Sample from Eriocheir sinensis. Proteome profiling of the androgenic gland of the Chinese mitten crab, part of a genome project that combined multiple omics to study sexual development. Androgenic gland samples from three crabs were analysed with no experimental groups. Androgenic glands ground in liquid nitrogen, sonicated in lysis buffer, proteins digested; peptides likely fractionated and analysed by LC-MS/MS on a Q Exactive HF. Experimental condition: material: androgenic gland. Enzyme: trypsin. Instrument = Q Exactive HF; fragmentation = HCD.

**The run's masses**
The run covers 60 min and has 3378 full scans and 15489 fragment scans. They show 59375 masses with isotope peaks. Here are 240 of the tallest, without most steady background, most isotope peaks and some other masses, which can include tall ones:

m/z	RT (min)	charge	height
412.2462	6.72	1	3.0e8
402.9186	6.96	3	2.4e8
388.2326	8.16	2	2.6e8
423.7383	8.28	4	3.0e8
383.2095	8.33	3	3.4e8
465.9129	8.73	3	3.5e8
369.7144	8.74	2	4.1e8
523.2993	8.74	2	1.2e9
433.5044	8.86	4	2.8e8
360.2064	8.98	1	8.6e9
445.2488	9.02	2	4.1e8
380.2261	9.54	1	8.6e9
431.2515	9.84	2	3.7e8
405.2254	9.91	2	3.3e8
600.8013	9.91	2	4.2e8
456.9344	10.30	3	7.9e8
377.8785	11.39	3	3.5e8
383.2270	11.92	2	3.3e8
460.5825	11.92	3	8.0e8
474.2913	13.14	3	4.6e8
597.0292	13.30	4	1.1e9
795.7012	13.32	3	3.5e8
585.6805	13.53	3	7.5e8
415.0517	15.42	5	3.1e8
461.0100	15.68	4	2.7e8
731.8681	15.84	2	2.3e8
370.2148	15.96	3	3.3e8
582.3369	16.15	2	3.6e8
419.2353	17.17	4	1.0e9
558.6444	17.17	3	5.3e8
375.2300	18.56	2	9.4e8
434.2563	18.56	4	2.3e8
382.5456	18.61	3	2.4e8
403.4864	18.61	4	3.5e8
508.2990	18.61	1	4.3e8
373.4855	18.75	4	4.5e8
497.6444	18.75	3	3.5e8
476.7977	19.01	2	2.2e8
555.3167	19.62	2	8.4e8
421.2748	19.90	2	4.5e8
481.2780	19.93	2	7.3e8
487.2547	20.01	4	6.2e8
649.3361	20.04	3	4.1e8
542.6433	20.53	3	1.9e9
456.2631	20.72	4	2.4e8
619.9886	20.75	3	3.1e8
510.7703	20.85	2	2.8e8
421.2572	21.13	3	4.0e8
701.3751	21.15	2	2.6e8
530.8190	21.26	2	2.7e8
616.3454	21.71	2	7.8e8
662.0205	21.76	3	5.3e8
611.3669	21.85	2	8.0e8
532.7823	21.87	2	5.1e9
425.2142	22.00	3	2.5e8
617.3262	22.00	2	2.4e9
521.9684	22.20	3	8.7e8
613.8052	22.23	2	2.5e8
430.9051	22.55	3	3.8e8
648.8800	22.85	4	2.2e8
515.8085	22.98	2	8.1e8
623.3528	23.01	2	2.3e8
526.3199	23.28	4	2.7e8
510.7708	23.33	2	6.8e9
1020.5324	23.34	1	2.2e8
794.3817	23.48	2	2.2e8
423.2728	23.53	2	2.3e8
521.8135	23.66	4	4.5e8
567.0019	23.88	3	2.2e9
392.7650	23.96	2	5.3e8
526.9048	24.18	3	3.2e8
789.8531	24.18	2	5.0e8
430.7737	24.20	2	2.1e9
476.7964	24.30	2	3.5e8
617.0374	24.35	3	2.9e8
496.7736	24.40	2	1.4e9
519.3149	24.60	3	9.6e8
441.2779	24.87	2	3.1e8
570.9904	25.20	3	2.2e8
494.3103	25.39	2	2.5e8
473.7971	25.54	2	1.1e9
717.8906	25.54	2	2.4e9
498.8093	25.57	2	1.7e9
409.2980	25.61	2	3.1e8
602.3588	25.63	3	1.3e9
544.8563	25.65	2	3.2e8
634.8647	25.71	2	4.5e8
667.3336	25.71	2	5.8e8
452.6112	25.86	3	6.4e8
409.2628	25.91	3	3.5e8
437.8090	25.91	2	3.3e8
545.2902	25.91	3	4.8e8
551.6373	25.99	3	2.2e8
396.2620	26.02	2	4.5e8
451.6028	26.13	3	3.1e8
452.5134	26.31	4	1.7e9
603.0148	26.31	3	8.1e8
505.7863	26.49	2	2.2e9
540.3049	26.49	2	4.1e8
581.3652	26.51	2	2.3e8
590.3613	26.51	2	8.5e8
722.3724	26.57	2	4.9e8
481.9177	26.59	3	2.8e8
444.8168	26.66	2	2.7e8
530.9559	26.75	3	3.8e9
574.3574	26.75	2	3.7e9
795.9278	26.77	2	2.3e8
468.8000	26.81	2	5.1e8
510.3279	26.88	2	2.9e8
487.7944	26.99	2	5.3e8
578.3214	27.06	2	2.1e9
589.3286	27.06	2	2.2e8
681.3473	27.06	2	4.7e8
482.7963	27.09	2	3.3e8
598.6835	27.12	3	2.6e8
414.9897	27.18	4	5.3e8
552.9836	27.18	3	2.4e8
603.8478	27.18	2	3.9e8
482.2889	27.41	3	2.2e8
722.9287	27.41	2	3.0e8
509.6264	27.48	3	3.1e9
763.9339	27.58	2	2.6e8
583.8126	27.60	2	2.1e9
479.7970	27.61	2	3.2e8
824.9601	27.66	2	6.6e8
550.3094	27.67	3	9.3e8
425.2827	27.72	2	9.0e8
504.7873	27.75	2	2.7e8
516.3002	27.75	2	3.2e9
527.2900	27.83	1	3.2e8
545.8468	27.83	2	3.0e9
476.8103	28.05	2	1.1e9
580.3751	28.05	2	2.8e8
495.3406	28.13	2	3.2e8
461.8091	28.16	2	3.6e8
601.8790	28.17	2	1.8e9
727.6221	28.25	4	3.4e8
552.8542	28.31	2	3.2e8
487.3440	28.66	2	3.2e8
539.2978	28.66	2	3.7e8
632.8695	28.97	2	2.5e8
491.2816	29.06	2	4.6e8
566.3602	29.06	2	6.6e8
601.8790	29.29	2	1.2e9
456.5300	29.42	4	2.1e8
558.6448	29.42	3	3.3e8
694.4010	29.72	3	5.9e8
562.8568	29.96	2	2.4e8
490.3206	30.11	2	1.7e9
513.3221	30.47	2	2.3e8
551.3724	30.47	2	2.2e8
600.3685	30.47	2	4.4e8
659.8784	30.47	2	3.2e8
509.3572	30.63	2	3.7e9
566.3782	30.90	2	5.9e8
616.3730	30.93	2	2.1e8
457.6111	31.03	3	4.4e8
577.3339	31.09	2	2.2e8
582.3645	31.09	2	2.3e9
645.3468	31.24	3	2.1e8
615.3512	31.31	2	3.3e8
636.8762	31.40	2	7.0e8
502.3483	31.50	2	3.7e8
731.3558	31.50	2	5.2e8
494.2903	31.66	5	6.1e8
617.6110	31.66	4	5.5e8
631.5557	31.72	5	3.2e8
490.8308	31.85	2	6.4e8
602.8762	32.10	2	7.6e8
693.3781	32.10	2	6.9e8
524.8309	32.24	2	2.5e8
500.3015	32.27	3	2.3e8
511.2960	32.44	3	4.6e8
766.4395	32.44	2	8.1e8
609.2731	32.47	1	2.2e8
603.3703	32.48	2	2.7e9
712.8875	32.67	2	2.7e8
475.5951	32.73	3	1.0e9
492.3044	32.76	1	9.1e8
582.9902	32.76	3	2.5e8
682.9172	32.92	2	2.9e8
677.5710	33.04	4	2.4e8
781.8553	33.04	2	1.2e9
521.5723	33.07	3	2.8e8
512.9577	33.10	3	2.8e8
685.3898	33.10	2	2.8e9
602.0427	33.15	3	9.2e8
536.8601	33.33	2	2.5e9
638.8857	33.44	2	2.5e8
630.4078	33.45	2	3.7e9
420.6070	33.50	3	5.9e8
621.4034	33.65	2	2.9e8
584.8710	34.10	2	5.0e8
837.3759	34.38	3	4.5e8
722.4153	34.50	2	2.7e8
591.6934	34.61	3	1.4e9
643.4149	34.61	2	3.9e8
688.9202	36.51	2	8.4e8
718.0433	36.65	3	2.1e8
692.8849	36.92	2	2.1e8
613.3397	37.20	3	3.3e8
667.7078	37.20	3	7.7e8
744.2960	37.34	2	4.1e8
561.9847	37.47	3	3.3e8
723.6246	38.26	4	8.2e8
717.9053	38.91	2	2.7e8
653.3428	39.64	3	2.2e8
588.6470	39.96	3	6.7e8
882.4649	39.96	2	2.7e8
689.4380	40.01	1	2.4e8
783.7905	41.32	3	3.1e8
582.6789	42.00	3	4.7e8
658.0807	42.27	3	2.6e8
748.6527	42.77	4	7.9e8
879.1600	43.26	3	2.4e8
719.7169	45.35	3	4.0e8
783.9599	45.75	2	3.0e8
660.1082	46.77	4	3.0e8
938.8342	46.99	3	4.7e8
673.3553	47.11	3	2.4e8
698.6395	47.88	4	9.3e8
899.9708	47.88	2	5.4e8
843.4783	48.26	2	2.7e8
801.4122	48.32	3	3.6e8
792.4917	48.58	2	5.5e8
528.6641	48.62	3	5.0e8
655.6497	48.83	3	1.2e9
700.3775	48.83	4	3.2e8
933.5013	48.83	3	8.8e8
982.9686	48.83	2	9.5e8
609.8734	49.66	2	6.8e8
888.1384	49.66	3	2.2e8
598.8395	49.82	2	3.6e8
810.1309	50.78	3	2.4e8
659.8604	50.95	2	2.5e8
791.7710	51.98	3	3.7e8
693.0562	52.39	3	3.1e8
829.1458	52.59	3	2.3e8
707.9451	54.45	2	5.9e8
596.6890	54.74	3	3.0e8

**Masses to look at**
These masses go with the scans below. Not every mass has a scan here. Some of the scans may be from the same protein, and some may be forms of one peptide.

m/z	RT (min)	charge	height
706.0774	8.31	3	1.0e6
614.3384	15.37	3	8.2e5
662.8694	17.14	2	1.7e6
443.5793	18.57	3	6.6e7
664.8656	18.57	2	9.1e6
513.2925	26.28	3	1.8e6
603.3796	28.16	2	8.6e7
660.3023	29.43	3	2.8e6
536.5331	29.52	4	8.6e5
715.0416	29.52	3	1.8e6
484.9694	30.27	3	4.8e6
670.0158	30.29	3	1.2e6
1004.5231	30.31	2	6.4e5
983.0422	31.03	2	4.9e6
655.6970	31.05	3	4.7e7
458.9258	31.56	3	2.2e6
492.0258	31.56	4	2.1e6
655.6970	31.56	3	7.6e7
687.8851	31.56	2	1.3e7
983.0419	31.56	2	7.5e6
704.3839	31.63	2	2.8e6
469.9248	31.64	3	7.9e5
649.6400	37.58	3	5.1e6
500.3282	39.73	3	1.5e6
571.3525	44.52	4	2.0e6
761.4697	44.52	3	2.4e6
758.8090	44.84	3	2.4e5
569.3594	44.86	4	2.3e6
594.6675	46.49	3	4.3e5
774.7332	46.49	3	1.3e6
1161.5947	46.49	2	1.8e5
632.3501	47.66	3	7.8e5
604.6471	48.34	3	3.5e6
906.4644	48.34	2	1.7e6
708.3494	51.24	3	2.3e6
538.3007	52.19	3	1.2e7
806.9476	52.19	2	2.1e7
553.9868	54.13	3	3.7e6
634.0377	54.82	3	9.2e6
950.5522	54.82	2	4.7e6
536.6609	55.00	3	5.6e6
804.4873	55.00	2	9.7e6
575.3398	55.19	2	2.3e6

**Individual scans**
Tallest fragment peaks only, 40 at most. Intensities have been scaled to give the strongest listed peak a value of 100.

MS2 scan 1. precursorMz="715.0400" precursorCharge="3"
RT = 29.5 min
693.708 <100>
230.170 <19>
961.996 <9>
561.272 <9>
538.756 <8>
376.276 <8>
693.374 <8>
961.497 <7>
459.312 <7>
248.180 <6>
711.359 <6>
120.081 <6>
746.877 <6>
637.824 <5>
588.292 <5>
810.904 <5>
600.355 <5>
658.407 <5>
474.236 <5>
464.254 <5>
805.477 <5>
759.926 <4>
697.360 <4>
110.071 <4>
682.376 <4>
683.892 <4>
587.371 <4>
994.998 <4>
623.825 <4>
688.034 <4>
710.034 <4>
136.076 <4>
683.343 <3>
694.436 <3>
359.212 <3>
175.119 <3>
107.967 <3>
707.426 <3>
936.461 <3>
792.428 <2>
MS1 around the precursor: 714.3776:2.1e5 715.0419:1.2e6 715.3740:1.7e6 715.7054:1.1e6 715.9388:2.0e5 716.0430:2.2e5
Fragment assignments:
y1 376.28
b1 359.21
b3 561.27
b6++ 474.24
b7++ 538.76
b8++ 588.29
b9++ 637.82
b10++ 711.36
b11++ 746.88
b12++ 810.90
y2-CH4SO 459.31
y3-CH4SO 587.37
y4-CH4SO 658.41
y5-CH4SO 805.48
precursor-CH4SO+++ 693.71
immonium F 120.08
whole tag 230.17
Best match: [TMT6plex]-ESN[Deamidated]RTEEVVFAQM[Oxidation]K[TMT6plex]
Posterior probability: 0.98

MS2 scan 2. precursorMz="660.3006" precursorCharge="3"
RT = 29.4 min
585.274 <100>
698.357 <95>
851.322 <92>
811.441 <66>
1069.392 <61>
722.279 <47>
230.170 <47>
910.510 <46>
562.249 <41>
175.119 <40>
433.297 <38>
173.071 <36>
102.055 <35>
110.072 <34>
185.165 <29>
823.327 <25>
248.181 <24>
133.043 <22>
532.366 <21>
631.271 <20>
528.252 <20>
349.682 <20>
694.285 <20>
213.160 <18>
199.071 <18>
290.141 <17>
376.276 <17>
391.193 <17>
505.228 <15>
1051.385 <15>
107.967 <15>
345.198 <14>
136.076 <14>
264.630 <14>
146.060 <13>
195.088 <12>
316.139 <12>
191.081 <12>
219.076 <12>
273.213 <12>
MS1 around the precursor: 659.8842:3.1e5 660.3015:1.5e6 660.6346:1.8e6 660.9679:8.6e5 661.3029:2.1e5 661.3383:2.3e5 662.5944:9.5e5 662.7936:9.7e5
Fragment assignments:
y1 175.12
y3 391.19
y4 528.25
y4++ 264.63
y5 585.27
y6 698.36
y6++ 349.68
y7 811.44
y8 910.51
b1 345.20
b2 505.23
b3 562.25
b4 722.28
b5 851.32
b6 1069.39
b6-H2O 1051.39
a4 694.29
a5 823.33
internal VI-CO 185.17
internal GH 195.09
internal VI 213.16
immonium E 102.06
immonium H 110.07
immonium C(cam) 133.04
whole tag 230.17
Best match: [TMT6plex]-DC[Carbamidomethyl]GC[Carbamidomethyl]EW[Dioxidation]VILGHSER
Posterior probability: 0.90

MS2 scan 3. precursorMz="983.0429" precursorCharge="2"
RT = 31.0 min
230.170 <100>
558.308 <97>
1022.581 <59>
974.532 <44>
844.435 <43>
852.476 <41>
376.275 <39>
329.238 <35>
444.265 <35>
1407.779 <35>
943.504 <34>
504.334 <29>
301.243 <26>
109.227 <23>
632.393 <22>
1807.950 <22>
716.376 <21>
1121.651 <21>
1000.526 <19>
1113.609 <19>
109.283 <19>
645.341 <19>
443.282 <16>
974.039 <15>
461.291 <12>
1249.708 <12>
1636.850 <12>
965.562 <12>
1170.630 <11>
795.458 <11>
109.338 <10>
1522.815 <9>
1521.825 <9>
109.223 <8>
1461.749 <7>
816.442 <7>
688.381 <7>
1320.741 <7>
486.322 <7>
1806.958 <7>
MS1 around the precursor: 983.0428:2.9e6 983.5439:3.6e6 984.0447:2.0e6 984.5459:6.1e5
Fragment assignments:
y1 376.28
y2 504.33
y3 632.39
y4 795.46
y5 852.48
y6 965.56
y7 1022.58
y8 1121.65
y9 1249.71
y10 1320.74
y11 1407.78
y12 1522.82
y13 1636.85
b1 329.24
b2 443.28
b3 558.31
b4 645.34
b5 716.38
b6 844.44
b7 943.50
b8 1000.53
b9 1113.61
b10 1170.63
b12 1461.75
y2-H2O 486.32
a1 301.24
a5 688.38
a6 816.44
precursor-H2O++ 974.04
precursor-NH3++ 974.53
whole tag 230.17
Best match: [TMT6plex]-VNN[Deamidated]SAQVGLGYQQK[TMT6plex]
Posterior probability: 0.60
Next best: [TMT6plex]-VN[Deamidated]NSAQVGLGYQQK[TMT6plex] (confidence 0.35)
Too few site-determining ions to place the modification firmly.

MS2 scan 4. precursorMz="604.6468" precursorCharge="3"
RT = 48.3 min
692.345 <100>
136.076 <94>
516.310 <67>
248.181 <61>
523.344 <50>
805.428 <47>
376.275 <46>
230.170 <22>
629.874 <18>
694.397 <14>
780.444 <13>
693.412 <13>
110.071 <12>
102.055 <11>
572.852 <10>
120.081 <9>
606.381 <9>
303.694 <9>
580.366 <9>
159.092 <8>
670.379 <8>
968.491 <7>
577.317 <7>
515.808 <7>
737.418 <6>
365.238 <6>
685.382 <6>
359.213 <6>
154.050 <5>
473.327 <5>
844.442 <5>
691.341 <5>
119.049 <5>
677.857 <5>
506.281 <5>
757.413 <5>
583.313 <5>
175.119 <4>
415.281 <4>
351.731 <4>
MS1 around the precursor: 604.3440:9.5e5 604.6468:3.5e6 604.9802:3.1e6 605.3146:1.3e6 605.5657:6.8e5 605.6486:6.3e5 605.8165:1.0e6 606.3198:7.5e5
Fragment assignments:
y1 376.28
y2 523.34
y3 670.38
y4 757.41
y5 844.44
b1 359.21
b2 506.28
b3 577.32
b4 692.35
b5 805.43
b6 968.49
y3-CH4SO 606.38
y4-CH4SO 693.41
y5-CH4SO 780.44
precursor-CH4SO+++ 583.31
immonium E 102.06
immonium F 120.08
immonium Y 136.08
whole tag 230.17
Best match: [TMT6plex]-EFADIYSSM[Oxidation]FK[TMT6plex]
Posterior probability: 0.99

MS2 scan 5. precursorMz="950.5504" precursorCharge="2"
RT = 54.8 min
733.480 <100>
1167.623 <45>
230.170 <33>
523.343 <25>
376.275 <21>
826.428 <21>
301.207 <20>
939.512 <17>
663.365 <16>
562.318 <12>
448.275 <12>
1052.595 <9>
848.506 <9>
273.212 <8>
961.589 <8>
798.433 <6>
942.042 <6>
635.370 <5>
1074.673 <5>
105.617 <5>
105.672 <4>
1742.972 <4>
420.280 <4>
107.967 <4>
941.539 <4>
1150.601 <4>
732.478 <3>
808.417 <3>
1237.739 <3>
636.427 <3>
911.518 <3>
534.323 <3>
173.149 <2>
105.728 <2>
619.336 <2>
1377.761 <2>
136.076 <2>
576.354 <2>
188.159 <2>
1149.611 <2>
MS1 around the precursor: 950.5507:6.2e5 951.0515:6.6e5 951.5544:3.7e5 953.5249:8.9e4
Fragment assignments:
y1 376.28
y2 523.34
y3 636.43
y4 733.48
y5 848.51
y6 961.59
y7 1074.67
y8 1237.74
b1 301.21
b2 448.28
b3 562.32
b4 663.37
b5 826.43
b6 939.51
b7 1052.60
b8 1167.62
b10 1377.76
b5-H2O 808.42
b8-H2O 1149.61
b8-NH3 1150.60
a1 273.21
a2 420.28
a3 534.32
a4 635.37
a5 798.43
a6 911.52
precursor-H2O++ 941.54
precursor-NH3++ 942.04
immonium Y 136.08
whole tag 230.17
Best match: [TMT6plex]-AFNTYILDPIFK[TMT6plex]
Posterior probability: 0.99

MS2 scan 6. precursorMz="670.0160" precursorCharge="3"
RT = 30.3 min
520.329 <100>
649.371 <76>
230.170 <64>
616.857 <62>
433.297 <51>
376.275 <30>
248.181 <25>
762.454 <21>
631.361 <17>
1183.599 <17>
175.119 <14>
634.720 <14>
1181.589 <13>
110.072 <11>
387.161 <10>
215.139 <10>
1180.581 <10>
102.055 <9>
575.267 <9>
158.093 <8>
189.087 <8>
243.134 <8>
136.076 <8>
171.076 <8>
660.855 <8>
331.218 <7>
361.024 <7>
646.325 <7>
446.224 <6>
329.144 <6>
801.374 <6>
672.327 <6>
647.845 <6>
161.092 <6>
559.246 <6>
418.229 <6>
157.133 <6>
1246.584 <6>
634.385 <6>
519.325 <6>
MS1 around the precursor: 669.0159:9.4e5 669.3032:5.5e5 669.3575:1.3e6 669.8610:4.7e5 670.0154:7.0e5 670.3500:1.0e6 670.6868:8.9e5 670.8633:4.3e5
Fragment assignments:
y1 376.28
y2 433.30
y3 520.33
y4 649.37
y5 762.45
y12++ 660.86
b2 189.09
b5 446.22
b6 575.27
b14 1246.58
y4-H2O 631.36
b2-H2O 171.08
b4-H2O 329.14
a2 161.09
a5 418.23
internal IT 215.14
internal EI 243.13
immonium E 102.06
whole tag 230.17
Best match: TSTGVEITAGGSNALESGK[TMT6plex]
Posterior probability: 0.99

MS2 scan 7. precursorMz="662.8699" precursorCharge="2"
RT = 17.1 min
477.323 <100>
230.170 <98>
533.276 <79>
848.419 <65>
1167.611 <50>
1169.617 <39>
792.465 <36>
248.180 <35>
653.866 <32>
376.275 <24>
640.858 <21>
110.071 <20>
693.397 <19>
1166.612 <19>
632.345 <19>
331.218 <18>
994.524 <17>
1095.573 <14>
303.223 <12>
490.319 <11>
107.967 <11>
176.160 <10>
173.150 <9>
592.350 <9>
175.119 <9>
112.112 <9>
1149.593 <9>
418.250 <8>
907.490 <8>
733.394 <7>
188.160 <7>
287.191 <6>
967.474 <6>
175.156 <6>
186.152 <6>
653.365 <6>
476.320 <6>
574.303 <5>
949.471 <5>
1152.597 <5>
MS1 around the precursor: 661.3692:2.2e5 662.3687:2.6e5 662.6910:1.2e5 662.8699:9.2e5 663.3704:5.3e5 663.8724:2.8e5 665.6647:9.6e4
Fragment assignments:
y1 376.28
y2 477.32
y3 592.35
y4 693.40
y5 792.47
y6 907.49
y7 994.52
b1 331.22
b2 418.25
b3 533.28
b4 632.35
b5 733.39
b6 848.42
b7 949.47
a1 303.22
precursor-H2O++ 653.87
whole tag 230.17
Best match: [TMT6plex]-TSDVTDTK[TMT6plex]
Posterior probability: 0.99

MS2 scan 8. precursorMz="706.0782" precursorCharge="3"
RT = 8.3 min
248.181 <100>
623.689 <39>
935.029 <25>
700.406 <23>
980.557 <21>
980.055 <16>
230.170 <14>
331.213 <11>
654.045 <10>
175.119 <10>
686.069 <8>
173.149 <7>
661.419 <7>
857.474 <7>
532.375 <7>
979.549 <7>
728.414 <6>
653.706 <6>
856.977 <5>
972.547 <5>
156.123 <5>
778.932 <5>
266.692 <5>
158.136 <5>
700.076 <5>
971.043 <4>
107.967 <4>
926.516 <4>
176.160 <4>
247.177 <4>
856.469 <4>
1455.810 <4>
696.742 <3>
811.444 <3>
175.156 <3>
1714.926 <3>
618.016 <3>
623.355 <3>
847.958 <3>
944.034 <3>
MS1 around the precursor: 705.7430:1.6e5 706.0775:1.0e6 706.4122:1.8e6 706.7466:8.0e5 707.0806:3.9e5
Fragment assignments:
y1 175.12
y2 532.38
y2++ 266.69
y3 661.42
y3++ 331.21
b11 1455.81
precursor-H2O+++ 700.08
whole tag 230.17
Best match: [TMT6plex]-WQGVALLPFVDEK[TMT6plex]R
Posterior probability: 0.30
Next best: anything else (confidence 0.70)

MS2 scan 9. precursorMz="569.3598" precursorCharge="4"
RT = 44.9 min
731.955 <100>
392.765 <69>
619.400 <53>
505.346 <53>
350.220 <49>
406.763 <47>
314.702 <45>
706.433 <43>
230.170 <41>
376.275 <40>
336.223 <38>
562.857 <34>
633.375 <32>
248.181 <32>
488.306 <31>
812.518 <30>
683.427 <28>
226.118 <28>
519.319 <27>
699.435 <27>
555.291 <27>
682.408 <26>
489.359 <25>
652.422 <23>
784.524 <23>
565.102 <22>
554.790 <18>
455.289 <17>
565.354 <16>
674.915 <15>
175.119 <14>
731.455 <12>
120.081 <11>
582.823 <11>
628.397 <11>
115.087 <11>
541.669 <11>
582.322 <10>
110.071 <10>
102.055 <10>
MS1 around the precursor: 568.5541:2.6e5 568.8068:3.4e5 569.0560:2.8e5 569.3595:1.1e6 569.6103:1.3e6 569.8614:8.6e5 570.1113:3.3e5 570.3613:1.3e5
Fragment assignments:
y1 376.28
y2 489.36
y3 652.42
y4++ 505.35
y5++ 562.86
y6++ 619.40
y7++ 683.43
y8++ 731.96
y8+++ 488.31
b3 628.40
b3++ 314.70
b4 699.44
b4++ 350.22
b5 812.52
b5++ 406.76
b6++ 455.29
b7++ 519.32
b9++ 633.38
b10+++ 541.67
y7-NH3++ 674.92
b4-NH3 682.41
a5 784.52
precursor-NH3++++ 565.10
internal PQ 226.12
immonium E 102.06
whole tag 230.17
precursor-NH3++++ iso1 565.35
Best match: [TMT6plex]-RIEAIPQIDK[TMT6plex]YLK[TMT6plex]
Posterior probability: 0.99

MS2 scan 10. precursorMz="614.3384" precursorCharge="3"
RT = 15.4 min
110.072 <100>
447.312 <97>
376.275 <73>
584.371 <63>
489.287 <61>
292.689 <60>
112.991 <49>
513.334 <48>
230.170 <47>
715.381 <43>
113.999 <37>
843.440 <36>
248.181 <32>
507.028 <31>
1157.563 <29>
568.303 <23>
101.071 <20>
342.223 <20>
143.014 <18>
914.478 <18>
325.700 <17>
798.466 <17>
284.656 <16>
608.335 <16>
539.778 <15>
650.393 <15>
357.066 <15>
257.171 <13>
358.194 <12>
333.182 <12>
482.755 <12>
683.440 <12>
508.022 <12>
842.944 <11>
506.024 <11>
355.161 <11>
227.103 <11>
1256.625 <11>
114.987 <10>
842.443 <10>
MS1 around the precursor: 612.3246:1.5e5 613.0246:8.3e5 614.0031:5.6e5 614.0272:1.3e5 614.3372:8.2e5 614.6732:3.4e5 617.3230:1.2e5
Fragment assignments:
y1 376.28
y2 447.31
y3 584.37
y3++ 292.69
y4 683.44
y4++ 342.22
y5 798.47
b3 489.29
b5 715.38
b6 843.44
b7 914.48
b9 1157.56
b10 1256.63
internal PE 227.10
internal PEQ 355.16
immonium Q 101.07
immonium H 110.07
whole tag 230.17
Best match: [TMT6plex]-TASPEQAQDVHAK[TMT6plex] as its M+1 isotope
Posterior probability: 0.99

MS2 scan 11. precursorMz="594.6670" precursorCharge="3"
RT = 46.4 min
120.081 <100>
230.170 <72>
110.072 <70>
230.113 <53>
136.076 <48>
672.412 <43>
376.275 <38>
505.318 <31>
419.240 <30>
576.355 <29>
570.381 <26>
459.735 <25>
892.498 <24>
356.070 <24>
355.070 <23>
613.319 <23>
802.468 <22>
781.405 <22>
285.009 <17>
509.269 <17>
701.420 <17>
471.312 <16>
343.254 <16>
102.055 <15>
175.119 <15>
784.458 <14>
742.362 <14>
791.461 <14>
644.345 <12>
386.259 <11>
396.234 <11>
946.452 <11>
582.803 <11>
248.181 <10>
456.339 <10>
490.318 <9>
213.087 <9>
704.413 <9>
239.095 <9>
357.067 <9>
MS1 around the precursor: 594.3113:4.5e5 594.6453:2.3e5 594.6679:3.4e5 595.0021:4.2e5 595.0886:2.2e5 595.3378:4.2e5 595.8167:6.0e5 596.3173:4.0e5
Fragment assignments:
y1 376.28
y2 505.32
y3 576.36
y4 704.41
b1 343.25
b2 471.31
b3 570.38
b4 701.42
b5 802.47
b5-H2O 784.46
immonium E 102.06
immonium F 120.08
whole tag 230.17
Best match: [TMT6plex]-IQVMTFEQAEK[TMT6plex]
Posterior probability: 0.99

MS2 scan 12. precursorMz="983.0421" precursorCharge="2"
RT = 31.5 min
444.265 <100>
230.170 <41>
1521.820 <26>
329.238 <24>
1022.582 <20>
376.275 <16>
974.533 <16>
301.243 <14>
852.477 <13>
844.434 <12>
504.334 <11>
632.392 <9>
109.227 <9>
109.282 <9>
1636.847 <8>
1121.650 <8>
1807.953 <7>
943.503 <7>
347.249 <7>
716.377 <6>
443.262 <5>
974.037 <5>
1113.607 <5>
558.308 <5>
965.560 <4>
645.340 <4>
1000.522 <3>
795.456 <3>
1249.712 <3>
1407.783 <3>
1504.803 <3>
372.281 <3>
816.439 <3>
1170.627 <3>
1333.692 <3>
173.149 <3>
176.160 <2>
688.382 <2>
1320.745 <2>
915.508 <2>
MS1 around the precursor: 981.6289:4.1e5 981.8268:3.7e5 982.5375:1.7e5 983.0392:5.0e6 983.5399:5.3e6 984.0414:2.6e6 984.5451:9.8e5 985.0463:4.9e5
Fragment assignments:
y1 376.28
y2 504.33
y3 632.39
y4 795.46
y5 852.48
y6 965.56
y7 1022.58
y8 1121.65
y9 1249.71
y10 1320.75
y11 1407.78
y12 1521.82
y13 1636.85
b1 329.24
b2 444.27
b3 558.31
b4 645.34
b5 716.38
b6 844.43
b7 943.50
b8 1000.52
b9 1113.61
b10 1170.63
b11 1333.69
y12-NH3 1504.80
a1 301.24
a5 688.38
a6 816.44
a7 915.51
precursor-H2O++ 974.04
precursor-NH3++ 974.53
whole tag 230.17
Best match: [TMT6plex]-VN[Deamidated]NSAQVGLGYQQK[TMT6plex]
Posterior probability: 0.99

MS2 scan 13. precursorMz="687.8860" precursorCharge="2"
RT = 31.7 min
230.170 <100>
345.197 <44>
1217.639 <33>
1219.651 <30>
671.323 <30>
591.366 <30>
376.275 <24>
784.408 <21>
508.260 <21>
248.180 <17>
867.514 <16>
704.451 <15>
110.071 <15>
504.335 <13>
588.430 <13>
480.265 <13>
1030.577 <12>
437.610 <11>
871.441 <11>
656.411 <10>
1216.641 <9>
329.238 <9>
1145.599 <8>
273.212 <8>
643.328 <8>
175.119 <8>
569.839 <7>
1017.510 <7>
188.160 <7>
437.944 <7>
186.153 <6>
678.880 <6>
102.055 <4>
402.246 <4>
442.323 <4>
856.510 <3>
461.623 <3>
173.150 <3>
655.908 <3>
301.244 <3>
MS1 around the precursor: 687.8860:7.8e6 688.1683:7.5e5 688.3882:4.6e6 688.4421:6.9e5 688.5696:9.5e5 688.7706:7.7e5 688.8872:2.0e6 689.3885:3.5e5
Fragment assignments:
y1 376.28
y2 504.34
y3 591.37
y4 704.45
y5 867.51
y6 1030.58
b1 345.20
b2 508.26
b3 671.32
b4 784.41
b5 871.44
a2 480.27
a3 643.33
precursor-H2O++ 678.88
whole tag 230.17
Best match: [TMT6plex]-DYYLSQK[TMT6plex]
Posterior probability: 0.99

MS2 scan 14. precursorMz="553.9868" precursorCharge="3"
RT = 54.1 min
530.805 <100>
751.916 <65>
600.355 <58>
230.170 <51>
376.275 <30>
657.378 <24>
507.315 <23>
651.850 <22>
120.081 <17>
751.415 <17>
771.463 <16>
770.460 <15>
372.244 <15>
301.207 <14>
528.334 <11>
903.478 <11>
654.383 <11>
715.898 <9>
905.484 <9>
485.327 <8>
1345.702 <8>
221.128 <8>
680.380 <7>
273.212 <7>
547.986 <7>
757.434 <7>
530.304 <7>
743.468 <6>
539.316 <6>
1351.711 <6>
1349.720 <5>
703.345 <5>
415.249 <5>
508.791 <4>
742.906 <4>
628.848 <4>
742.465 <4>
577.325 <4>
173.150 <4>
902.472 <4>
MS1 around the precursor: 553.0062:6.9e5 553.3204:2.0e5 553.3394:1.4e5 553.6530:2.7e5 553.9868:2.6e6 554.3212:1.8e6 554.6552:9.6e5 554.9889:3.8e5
Fragment assignments: -
Best match: no peptide assigned

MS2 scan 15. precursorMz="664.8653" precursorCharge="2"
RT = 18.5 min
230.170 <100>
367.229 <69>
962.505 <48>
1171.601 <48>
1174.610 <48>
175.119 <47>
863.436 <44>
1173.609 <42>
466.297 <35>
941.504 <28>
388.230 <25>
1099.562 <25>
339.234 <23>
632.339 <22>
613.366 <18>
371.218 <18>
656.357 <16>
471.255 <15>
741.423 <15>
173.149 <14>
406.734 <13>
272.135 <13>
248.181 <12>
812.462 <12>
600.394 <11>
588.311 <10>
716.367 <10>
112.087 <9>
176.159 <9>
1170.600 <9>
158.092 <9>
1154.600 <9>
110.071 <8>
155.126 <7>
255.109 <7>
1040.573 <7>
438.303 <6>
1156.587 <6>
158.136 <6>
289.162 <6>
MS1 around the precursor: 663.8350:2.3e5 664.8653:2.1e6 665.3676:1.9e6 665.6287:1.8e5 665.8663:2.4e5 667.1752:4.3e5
Fragment assignments:
y1 175.12
y2 289.16
y3 388.23
y5 588.31
y6 716.37
y7 863.44
y8 962.51
b1 367.23
b2 466.30
b3 613.37
b4 741.42
b4++ 371.22
b5 812.46
b5++ 406.73
b6 941.50
b6++ 471.26
b7 1040.57
y1-NH3 158.09
y2-NH3 272.14
a1 339.23
a2 438.30
precursor-NH3++ 656.36
immonium H 110.07
immonium R-NH3 112.09
whole tag 230.17
Best match: [TMT6plex]-HVFQAEVNR
Posterior probability: 0.99

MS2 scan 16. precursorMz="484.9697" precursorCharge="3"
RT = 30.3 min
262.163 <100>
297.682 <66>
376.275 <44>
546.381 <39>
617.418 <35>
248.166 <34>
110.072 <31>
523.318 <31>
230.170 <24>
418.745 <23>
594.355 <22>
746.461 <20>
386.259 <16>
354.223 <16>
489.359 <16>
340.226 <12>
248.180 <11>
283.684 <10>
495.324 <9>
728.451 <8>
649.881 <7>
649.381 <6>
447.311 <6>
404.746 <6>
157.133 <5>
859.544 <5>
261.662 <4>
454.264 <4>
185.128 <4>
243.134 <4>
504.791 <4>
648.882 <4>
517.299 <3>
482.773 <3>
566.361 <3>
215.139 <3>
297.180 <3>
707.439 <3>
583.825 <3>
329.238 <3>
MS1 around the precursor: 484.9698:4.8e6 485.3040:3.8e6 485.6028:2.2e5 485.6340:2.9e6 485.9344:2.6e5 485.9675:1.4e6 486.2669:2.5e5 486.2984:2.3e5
Fragment assignments:
y1 376.28
y2 489.36
y3 546.38
y4 617.42
y5 746.46
y6 859.54
b1 329.24
b2 386.26
b3 523.32
b3++ 262.16
b4 594.36
b4++ 297.68
b5 707.44
b5++ 354.22
b6++ 418.75
b7++ 454.26
b8++ 482.77
y5-H2O 728.45
a3 495.32
a4 566.36
internal AL-CO 157.13
internal AL 185.13
internal LE-CO 215.14
internal LE 243.13
immonium H 110.07
whole tag 230.17
Best match: [TMT6plex]-VGHALEAGLK[TMT6plex]
Posterior probability: 0.99

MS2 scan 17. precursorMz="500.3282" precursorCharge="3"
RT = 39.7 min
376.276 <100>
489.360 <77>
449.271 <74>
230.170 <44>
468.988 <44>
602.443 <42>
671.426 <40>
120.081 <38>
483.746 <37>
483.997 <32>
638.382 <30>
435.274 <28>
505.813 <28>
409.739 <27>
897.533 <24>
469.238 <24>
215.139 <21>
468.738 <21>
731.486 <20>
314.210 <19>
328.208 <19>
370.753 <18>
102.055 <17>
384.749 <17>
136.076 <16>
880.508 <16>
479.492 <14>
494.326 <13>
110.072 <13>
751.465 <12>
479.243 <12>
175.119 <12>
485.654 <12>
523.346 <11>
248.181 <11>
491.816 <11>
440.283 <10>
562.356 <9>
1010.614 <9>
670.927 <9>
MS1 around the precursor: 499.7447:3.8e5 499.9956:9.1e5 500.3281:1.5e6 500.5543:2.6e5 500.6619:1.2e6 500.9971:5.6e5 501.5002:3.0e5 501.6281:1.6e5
Fragment assignments:
y1 376.28
y2 489.36
y3 602.44
y4 731.49
b5++ 384.75
b6 897.53
b6++ 449.27
b7 1010.61
b7++ 505.81
b8++ 562.36
b5-NH3 751.47
b6-NH3 880.51
precursor-H2O+++ 494.33
immonium E 102.06
whole tag 230.17
Best match: [TMT6plex]-TRAIPELIK[TMT6plex]
Posterior probability: 0.70
Next best: [TMT6plex]-TRAPIELIK[TMT6plex] (confidence 0.25)
The order of two neighbouring residues is in doubt.

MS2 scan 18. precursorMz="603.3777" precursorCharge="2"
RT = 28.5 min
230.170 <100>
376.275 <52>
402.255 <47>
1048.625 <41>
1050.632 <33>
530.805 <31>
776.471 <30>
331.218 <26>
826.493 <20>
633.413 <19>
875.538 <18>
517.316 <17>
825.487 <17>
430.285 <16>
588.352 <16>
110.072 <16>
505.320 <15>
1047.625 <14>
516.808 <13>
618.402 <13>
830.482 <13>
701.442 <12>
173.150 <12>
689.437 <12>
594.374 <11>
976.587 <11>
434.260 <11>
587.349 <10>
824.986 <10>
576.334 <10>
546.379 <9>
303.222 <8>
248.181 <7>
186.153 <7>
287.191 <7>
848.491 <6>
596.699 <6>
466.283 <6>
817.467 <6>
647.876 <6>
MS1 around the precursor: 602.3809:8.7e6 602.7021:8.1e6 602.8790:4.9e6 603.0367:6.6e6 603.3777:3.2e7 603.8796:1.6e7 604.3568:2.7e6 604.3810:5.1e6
Fragment assignments:
y1 376.28
y2 505.32
y3 618.40
y4 689.44
y5 776.47
y6 875.54
b1 331.22
b2 430.29
b3 517.32
b4 588.35
b5 701.44
b6 830.48
a1 303.22
precursor-H2O++ 594.37
whole tag 230.17
Best match: [TMT6plex]-TVSALEK[TMT6plex]
Posterior probability: 0.99

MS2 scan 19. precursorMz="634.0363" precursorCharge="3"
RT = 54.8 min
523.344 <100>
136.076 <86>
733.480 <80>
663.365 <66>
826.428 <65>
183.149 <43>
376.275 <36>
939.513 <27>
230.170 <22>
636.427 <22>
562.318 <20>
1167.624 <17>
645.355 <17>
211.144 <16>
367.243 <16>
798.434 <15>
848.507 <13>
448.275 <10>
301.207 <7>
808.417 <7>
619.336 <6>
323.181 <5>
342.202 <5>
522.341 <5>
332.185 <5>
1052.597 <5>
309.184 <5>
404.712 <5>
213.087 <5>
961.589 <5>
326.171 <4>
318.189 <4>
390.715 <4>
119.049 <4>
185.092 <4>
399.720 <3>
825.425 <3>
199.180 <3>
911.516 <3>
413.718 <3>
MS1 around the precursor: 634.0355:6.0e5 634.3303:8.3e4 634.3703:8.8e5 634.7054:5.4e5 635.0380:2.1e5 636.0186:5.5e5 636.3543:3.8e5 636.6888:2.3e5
Same neutral mass as scan 5, in a different charge state and at about the same time. The peaks in common include that scan's b7, b8, y1, y2, y3, y4, y5 and y6.
Fragment assignments:
y1 376.28
y2 523.34
y3 636.43
y4 733.48
y4++ 367.24
y5 848.51
y6 961.59
b1 301.21
b2 448.28
b3 562.32
b4 663.37
b5 826.43
b6 939.51
b7 1052.60
b8 1167.62
b4-H2O 645.36
b5-H2O 808.42
a5 798.43
a6 911.52
internal PI-CO 183.15
internal DP-CO 185.09
internal PI 211.14
internal DP 213.09
internal LDP 326.17
internal ILD 342.20
immonium Y 136.08
whole tag 230.17
Best match: [TMT6plex]-AFNTYILDPIFK[TMT6plex]
Posterior probability: 0.99

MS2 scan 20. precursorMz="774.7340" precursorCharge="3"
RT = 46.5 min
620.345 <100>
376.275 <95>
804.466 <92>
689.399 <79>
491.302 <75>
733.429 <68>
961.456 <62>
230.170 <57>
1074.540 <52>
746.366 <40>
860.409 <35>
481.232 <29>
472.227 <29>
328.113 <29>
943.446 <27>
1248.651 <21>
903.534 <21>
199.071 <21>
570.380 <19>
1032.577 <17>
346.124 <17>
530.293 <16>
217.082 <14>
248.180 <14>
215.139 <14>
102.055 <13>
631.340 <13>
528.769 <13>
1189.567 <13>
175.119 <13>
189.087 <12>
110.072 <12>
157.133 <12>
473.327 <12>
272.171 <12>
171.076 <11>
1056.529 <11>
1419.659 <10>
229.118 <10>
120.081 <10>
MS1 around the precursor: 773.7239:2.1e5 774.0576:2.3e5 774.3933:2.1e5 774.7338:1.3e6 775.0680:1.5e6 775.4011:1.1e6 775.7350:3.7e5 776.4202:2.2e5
Fragment assignments:
y1 376.28
y2 491.30
y3 620.35
y4 733.43
y5 804.47
y6 903.53
y7 1032.58
y9 1248.65
b2 530.29
b3 631.34
b4 746.37
b5 860.41
b6 961.46
b7 1074.54
b8 1189.57
b10 1419.66
b6-H2O 943.45
b7-H2O 1056.53
internal TD-CO 189.09
internal TD-H2O 199.07
internal TL 215.14
internal TD 217.08
internal LN[Deamidated] 229.12
internal N[Deamidated]TE-H2O 328.11
internal N[Deamidated]TE 346.12
immonium E 102.06
whole tag 230.17
Best match: [TMT6plex]-WNTDNTLN[Deamidated]TEVALEDK[TMT6plex]
Posterior probability: 0.98

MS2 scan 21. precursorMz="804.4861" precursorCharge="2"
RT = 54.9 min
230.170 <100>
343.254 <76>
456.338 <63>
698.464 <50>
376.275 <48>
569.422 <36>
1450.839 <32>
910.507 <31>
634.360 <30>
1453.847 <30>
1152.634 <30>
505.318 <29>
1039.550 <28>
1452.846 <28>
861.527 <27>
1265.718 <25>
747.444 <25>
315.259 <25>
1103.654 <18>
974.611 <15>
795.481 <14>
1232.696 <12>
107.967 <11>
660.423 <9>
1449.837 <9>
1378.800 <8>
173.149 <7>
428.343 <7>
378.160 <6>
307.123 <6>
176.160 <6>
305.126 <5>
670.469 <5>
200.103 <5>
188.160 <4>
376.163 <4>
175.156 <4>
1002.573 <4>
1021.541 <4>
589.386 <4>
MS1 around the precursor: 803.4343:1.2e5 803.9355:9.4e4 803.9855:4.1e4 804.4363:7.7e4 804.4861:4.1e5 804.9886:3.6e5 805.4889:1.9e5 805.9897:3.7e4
Fragment assignments:
y1 376.28
y2 505.32
y3 634.36
y4 747.44
y5 910.51
y6 1039.55
y7 1152.63
y8 1265.72
b1 343.25
b2 456.34
b3 569.42
b4 698.46
b5 861.53
b6 974.61
b7 1103.65
b8 1232.70
y6-H2O 1021.54
a1 315.26
a2 428.34
a4 670.47
precursor-H2O++ 795.48
whole tag 230.17
Best match: [TMT6plex]-LLLEYLEEK[TMT6plex]
Posterior probability: 0.99

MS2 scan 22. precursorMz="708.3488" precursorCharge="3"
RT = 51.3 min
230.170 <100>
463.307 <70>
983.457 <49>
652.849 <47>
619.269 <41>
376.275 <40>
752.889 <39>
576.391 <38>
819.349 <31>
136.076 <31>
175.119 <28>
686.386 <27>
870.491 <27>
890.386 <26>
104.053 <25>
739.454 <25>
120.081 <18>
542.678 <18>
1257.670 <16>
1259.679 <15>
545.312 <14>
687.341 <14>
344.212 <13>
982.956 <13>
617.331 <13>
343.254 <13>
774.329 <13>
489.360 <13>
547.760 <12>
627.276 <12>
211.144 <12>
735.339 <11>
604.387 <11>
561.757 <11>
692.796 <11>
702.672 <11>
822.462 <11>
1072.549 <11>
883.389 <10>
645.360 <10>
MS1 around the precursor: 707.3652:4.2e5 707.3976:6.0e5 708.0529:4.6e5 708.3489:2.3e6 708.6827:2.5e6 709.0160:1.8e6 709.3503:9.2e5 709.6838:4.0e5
Fragment assignments: -
Best match: unassigned

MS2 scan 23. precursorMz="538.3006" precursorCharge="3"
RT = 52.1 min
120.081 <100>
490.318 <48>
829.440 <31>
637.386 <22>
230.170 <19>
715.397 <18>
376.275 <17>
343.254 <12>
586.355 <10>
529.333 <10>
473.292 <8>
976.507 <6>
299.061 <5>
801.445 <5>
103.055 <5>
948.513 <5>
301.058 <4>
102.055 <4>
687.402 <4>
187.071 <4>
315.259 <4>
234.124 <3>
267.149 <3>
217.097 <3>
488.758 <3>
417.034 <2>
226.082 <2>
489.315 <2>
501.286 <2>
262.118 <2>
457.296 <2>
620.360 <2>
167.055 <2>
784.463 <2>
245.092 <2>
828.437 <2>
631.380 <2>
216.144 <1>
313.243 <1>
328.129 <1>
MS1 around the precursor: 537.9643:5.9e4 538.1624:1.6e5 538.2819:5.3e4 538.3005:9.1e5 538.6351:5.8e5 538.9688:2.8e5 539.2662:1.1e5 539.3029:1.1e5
Fragment assignments:
y1 376.28
y2 490.32
y3 637.39
b1 343.25
b2 529.33
b3 586.36
b4 715.40
b5 829.44
b6 976.51
y2-NH3 473.29
y3-NH3 620.36
a1 315.26
a4 687.40
a5 801.45
a6 948.51
internal GE 187.07
internal NF-CO 234.12
internal NF 262.12
immonium E 102.06
immonium F 120.08
whole tag 230.17
Best match: [TMT6plex]-LWGENFFNK[TMT6plex]
Posterior probability: 0.99

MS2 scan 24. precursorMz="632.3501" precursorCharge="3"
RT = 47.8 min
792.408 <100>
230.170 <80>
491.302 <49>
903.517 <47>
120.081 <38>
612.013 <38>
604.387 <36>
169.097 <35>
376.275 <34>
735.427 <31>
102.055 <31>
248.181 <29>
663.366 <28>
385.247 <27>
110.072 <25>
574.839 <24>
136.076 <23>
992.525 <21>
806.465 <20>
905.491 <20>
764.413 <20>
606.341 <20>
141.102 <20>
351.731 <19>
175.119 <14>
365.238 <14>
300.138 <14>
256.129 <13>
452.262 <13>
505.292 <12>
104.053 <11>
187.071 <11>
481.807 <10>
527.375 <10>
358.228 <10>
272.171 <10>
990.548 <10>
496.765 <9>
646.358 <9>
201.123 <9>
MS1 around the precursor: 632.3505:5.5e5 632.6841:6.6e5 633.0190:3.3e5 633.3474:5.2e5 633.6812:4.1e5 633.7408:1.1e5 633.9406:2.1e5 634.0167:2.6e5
Fragment assignments:
y2 491.30
y3 604.39
y4 735.43
y5 806.47
y6 903.52
y6++ 452.26
y7 990.55
b2 358.23
b3 505.29
b4 606.34
b5 663.37
b6 792.41
b7 905.49
b8 992.53
a6 764.41
internal PA-CO 141.10
internal PA 169.10
internal GE 187.07
internal IS 201.12
internal SPA 256.13
internal PAM 300.14
immonium E 102.06
immonium M 104.05
immonium F 120.08
whole tag 230.17
Best match: [TMT6plex]-GAFTGEISPAMIK[TMT6plex]D
Posterior probability: 0.99

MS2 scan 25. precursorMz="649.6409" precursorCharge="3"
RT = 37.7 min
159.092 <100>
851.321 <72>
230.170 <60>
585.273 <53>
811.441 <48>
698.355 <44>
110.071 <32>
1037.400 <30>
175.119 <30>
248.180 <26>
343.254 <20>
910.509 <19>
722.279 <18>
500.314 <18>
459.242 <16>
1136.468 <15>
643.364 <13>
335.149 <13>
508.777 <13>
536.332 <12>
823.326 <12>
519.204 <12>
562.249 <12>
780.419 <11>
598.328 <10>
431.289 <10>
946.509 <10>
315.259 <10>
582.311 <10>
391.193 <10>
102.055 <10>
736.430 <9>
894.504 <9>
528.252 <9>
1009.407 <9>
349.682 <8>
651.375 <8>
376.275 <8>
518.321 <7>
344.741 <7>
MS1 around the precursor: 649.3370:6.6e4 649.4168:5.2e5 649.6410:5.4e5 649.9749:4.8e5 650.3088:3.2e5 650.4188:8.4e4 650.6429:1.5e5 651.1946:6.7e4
Relative to scan 2, the neutral mass is about 31.98 Da lighter. Shared peaks include scan 2's y1, y3, y4, y5, y6, y6++, y7 and y8. Moved by the same mass: that scan's b6 to 1037.40.
Fragment assignments:
y1 175.12
y3 391.19
y4 528.25
y5 585.27
y6 698.36
y6++ 349.68
y7 811.44
y8 910.51
b3 562.25
b4 722.28
b5 851.32
b6 1037.40
b7 1136.47
a5 823.33
a6 1009.41
immonium E 102.06
immonium H 110.07
immonium W 159.09
whole tag 230.17
Best match: [TMT6plex]-DC[Carbamidomethyl]GC[Carbamidomethyl]EWVILGHSER
Posterior probability: 0.99

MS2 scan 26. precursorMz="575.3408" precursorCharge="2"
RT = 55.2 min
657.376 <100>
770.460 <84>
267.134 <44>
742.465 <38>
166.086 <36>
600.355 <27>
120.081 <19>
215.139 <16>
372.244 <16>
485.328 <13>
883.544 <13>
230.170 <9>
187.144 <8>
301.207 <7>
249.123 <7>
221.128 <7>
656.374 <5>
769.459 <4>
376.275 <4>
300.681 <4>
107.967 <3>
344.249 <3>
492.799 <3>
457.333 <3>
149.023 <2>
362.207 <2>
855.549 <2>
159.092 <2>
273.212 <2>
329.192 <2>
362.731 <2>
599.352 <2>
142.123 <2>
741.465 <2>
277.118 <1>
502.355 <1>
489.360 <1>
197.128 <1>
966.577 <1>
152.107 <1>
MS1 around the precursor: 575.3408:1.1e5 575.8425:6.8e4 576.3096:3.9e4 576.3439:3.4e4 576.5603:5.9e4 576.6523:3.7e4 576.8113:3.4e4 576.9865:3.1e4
Fragment assignments:
y1 166.09
y2 267.13
b1 301.21
b2 372.24
b3 485.33
b4 600.36
b5 657.38
b6 770.46
b7 883.54
y2-H2O 249.12
y3-H2O 362.21
b8-H2O 966.58
a1 273.21
a2 344.25
a3 457.33
a6 742.47
a7 855.55
internal IT-CO 187.14
internal IT-H2O 197.13
internal IT 215.14
immonium F 120.08
whole tag 230.17
Best match: [TMT6plex]-AAIDGIITF
Posterior probability: 0.99

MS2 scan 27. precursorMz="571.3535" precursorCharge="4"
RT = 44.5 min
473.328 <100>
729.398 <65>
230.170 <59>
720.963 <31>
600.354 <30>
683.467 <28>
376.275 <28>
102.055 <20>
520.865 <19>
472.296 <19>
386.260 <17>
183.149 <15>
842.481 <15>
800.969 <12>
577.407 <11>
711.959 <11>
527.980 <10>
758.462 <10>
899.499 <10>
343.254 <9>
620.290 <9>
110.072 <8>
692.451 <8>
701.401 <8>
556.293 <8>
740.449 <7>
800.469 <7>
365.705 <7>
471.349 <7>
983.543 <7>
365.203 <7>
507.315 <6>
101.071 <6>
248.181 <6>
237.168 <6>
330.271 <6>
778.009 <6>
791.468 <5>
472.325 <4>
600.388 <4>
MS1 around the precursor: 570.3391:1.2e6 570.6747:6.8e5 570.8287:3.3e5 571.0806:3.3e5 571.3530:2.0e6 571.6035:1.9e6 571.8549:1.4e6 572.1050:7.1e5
Fragment assignments:
y1 376.28
y2 473.33
y2++ 237.17
y4 683.47
y5++ 520.87
y6++ 577.41
y8++ 692.45
y9++ 720.96
b1 343.25
b2 472.30
b3 600.35
b4 729.40
b5 842.48
b6 899.50
b10++ 800.47
y9-H2O++ 711.96
b10-H2O++ 791.47
a4 701.40
internal IK[TMT6plex] 471.35
internal EIK[TMT6plex] 600.39
immonium Q 101.07
immonium E 102.06
whole tag 230.17
b10++ iso1 800.97
Best match: [TMT6plex]-IEQELGTEIK[TMT6plex]PIPK[TMT6plex]
Posterior probability: 0.99

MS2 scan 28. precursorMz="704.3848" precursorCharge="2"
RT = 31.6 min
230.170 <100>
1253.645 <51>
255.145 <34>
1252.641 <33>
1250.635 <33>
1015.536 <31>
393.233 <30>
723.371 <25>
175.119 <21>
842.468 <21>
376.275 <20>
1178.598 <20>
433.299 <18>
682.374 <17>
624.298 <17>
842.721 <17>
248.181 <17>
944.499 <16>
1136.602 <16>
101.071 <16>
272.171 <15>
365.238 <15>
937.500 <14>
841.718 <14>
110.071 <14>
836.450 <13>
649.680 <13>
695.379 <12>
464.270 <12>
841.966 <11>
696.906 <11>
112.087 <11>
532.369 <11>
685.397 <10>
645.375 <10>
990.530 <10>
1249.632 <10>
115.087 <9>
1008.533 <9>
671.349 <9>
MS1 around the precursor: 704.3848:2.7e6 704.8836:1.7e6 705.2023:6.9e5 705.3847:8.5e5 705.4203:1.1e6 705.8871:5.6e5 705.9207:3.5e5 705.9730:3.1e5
Fragment assignments:
y1 175.12
y2 272.17
y6 685.40
y8 944.50
y9 1015.54
b1 393.23
b2 464.27
b3 624.30
b4 723.37
b5 836.45
b6 937.50
b7 1008.53
b8 1136.60
y2-NH3 255.15
b7-H2O 990.53
a1 365.24
precursor-H2O++ 695.38
immonium Q 101.07
immonium R-NH3 112.09
whole tag 230.17
Best match: [TMT6plex]-YAC[Carbamidomethyl]VLTAQPR
Posterior probability: 0.99

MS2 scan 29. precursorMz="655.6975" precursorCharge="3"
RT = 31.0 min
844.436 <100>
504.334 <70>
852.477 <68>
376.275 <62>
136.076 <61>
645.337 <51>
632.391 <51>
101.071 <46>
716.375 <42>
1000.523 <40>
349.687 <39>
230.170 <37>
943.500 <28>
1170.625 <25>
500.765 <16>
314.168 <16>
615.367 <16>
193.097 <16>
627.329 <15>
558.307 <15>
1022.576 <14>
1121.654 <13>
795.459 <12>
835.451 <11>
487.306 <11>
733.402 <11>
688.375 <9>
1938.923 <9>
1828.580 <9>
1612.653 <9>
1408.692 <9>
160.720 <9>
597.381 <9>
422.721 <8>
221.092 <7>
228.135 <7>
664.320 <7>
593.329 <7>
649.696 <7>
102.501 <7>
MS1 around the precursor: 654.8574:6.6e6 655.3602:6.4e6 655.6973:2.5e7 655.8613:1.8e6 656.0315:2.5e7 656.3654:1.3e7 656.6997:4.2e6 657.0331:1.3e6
Same neutral mass as scan 12, at another charge. The peaks in common include that scan's b10, y1, y2, y3, y4, y5, y7 and y8.
Fragment assignments:
y1 376.28
y2 504.33
y3 632.39
y4 795.46
y5 852.48
y7 1022.58
y8 1121.65
b3 558.31
b4 645.34
b5 716.38
b6 844.44
b7 943.50
b8 1000.52
b10 1170.63
y2-NH3 487.31
y3-NH3 615.37
y5-NH3 835.45
b4-H2O 627.33
precursor-H2O+++ 649.70
internal GY-CO 193.10
internal GY 221.09
internal QV 228.14
immonium Q 101.07
immonium Y 136.08
whole tag 230.17
Best match: [TMT6plex]-VN[Deamidated]NSAQVGLGYQQK[TMT6plex]
Posterior probability: 0.50
Next best: [TMT6plex]-VNN[Deamidated]SAQVGLGYQQK[TMT6plex] (confidence 0.45)
Too few site-determining ions to place the modification firmly.

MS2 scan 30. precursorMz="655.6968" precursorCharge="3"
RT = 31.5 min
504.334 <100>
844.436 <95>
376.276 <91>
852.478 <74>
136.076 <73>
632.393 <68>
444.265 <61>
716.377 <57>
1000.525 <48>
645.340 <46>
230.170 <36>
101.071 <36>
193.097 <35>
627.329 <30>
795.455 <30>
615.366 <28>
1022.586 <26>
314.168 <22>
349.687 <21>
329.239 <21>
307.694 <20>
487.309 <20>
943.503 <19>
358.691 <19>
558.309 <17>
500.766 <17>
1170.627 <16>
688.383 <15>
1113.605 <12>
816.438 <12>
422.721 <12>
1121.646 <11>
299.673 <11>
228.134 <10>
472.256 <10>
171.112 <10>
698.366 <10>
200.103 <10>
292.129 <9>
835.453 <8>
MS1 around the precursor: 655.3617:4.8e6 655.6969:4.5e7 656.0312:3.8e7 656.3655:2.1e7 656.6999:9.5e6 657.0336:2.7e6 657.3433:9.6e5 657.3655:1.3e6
Same neutral mass as scan 12, at another charge and at about the same time. Recurring here: that scan's b10, y1, y2, y3, y4, y5, y7 and y8.
Fragment assignments:
y1 376.28
y2 504.33
y3 632.39
y4 795.46
y5 852.48
y7 1022.59
y8 1121.65
b1 329.24
b2 444.27
b3 558.31
b4 645.34
b5 716.38
b6 844.44
b7 943.50
b8 1000.53
b9 1113.61
b10 1170.63
y2-NH3 487.31
y3-NH3 615.37
y5-NH3 835.45
b4-H2O 627.33
b5-H2O 698.37
a5 688.38
a6 816.44
internal GL 171.11
internal AQ 200.10
internal QV 228.13
internal YQ 292.13
immonium Q 101.07
immonium Y 136.08
whole tag 230.17
Best match: [TMT6plex]-VN[Deamidated]NSAQVGLGYQQK[TMT6plex]
Posterior probability: 0.95

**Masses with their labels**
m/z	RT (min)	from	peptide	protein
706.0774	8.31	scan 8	[TMT6plex]-WQGVALLPFVDEK[TMT6plex]R (only a guess)	Xrn2, if the peptide is right
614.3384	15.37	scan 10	[TMT6plex]-TASPEQAQDVHAK[TMT6plex] as its M+1 isotope	Triosephosphate isomerase (E2IQA7)
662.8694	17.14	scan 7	[TMT6plex]-TSDVTDTK[TMT6plex]	RNA helicase (A0A0D3L497)
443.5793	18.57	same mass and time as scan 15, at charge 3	[TMT6plex]-HVFQAEVNR	HSP90
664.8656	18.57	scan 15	[TMT6plex]-HVFQAEVNR	HSP90
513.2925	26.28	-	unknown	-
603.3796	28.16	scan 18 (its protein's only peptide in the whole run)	[TMT6plex]-TVSALEK[TMT6plex]	Elongation factor 1-delta protein (J7F7A4) (rests on one peptide)
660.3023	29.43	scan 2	[TMT6plex]-DC[Carbamidomethyl]GC[Carbamidomethyl]EW[Dioxidation]VILGHSER	Triosephosphate isomerase (E2IQA7)
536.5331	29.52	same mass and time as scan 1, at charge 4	[TMT6plex]-ESN[Deamidated]RTEEVVFAQM[Oxidation]K[TMT6plex]	Triosephosphate isomerase (E2IQA7)
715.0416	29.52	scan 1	[TMT6plex]-ESN[Deamidated]RTEEVVFAQM[Oxidation]K[TMT6plex]	Triosephosphate isomerase (E2IQA7)
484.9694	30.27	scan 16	[TMT6plex]-VGHALEAGLK[TMT6plex]	Triosephosphate isomerase (E2IQA7)
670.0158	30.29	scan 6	TSTGVEITAGGSNALESGK[TMT6plex]	Voltage-dependent anion-selective channel (D9IG67)
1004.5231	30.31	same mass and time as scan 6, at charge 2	TSTGVEITAGGSNALESGK[TMT6plex]	Voltage-dependent anion-selective channel (D9IG67)
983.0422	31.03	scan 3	[TMT6plex]-VNN[Deamidated]SAQVGLGYQQK[TMT6plex] (site uncertain)	Voltage-dependent anion-selective channel (D9IG67)
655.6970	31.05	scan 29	[TMT6plex]-VN[Deamidated]NSAQVGLGYQQK[TMT6plex] (site uncertain)	Voltage-dependent anion-selective channel (D9IG67)
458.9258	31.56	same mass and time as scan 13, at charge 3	[TMT6plex]-DYYLSQK[TMT6plex]	HSP90
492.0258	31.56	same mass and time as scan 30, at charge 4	[TMT6plex]-VN[Deamidated]NSAQVGLGYQQK[TMT6plex]	Voltage-dependent anion-selective channel (D9IG67)
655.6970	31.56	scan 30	[TMT6plex]-VN[Deamidated]NSAQVGLGYQQK[TMT6plex]	Voltage-dependent anion-selective channel (D9IG67)
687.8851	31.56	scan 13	[TMT6plex]-DYYLSQK[TMT6plex]	HSP90
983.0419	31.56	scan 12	[TMT6plex]-VN[Deamidated]NSAQVGLGYQQK[TMT6plex]	Voltage-dependent anion-selective channel (D9IG67)
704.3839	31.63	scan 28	[TMT6plex]-YAC[Carbamidomethyl]VLTAQPR	EF2
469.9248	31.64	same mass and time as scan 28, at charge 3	[TMT6plex]-YAC[Carbamidomethyl]VLTAQPR	EF2
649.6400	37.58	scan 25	[TMT6plex]-DC[Carbamidomethyl]GC[Carbamidomethyl]EWVILGHSER	Triosephosphate isomerase (E2IQA7)
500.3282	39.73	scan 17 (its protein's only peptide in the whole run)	[TMT6plex]-TRAIPELIK[TMT6plex] (uncertain)	Armadillo segment polarity protein (A0A6M8PX81), if the peptide is right (rests on one peptide)
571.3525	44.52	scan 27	[TMT6plex]-IEQELGTEIK[TMT6plex]PIPK[TMT6plex]	RNA helicase (A0A0D3L497)
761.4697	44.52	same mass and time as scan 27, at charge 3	[TMT6plex]-IEQELGTEIK[TMT6plex]PIPK[TMT6plex]	RNA helicase (A0A0D3L497)
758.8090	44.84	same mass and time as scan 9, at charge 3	[TMT6plex]-RIEAIPQIDK[TMT6plex]YLK[TMT6plex]	Glutathione S-transferase class-mu 26 kDa isozyme (P08515)
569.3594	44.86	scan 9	[TMT6plex]-RIEAIPQIDK[TMT6plex]YLK[TMT6plex]	Glutathione S-transferase class-mu 26 kDa isozyme (P08515)
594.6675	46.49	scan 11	[TMT6plex]-IQVMTFEQAEK[TMT6plex]	Catalase (I6LKQ4)
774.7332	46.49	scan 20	[TMT6plex]-WNTDNTLN[Deamidated]TEVALEDK[TMT6plex]	Voltage-dependent anion-selective channel (D9IG67)
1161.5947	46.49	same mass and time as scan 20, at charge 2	[TMT6plex]-WNTDNTLN[Deamidated]TEVALEDK[TMT6plex]	Voltage-dependent anion-selective channel (D9IG67)
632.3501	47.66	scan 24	[TMT6plex]-GAFTGEISPAMIK[TMT6plex]D	Triosephosphate isomerase (E2IQA7)
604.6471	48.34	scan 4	[TMT6plex]-EFADIYSSM[Oxidation]FK[TMT6plex]	EF2
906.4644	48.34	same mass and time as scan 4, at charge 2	[TMT6plex]-EFADIYSSM[Oxidation]FK[TMT6plex]	EF2
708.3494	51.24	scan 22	unknown	-
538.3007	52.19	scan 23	[TMT6plex]-LWGENFFNK[TMT6plex]	EF2
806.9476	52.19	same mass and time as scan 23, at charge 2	[TMT6plex]-LWGENFFNK[TMT6plex]	EF2
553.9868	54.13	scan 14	unknown	-
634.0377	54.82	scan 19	[TMT6plex]-AFNTYILDPIFK[TMT6plex]	EF2
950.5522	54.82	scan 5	[TMT6plex]-AFNTYILDPIFK[TMT6plex]	EF2
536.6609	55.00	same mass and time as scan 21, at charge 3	[TMT6plex]-LLLEYLEEK[TMT6plex]	Glutathione S-transferase class-mu 26 kDa isozyme (P08515)
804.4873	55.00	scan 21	[TMT6plex]-LLLEYLEEK[TMT6plex]	Glutathione S-transferase class-mu 26 kDa isozyme (P08515)
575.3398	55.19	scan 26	[TMT6plex]-AAIDGIITF	Triosephosphate isomerase (E2IQA7)

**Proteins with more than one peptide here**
- Scans 1, 2, 10, 16, 24, 25 and 26: 6 peptides of Triosephosphate isomerase (E2IQA7, Eriocheir sinensis). These scans cover residues 20-28, 72-98, 113-122, 135-148 and 175-187 of its 248 residues.
- Scans 3, 6, 12, 20, 29 and 30: 3 peptides of Voltage-dependent anion-selective channel (D9IG67, Eriocheir sinensis). These scans cover residues 34-52, 74-89 and 236-249 of its 282 residues.
- Scans 4, 5, 19, 23 and 28: 4 peptides of Elongation factor 2 (EF2, I0CF14, Eriocheir sinensis). These scans cover residues 230-240, 250-258, 274-285 and 716-725 of its 846 residues.
- Scans 7 and 27: 2 peptides of RNA helicase (A0A0D3L497, Eriocheir sinensis). These scans cover residues 10-17 and 371-384 of its 407 residues.
- Scans 9 and 21: 2 peptides of Glutathione S-transferase class-mu 26 kDa isozyme (P08515, Schistosoma japonicum). These scans cover residues 19-27 and 182-194 of its 218 residues.
- Scans 13 and 15: 2 peptides of Heat shock protein 83 (HSP90, A0AAF0YZZ3, Eriocheir sinensis). These scans cover residues 74-82 and 671-677 of its 788 residues.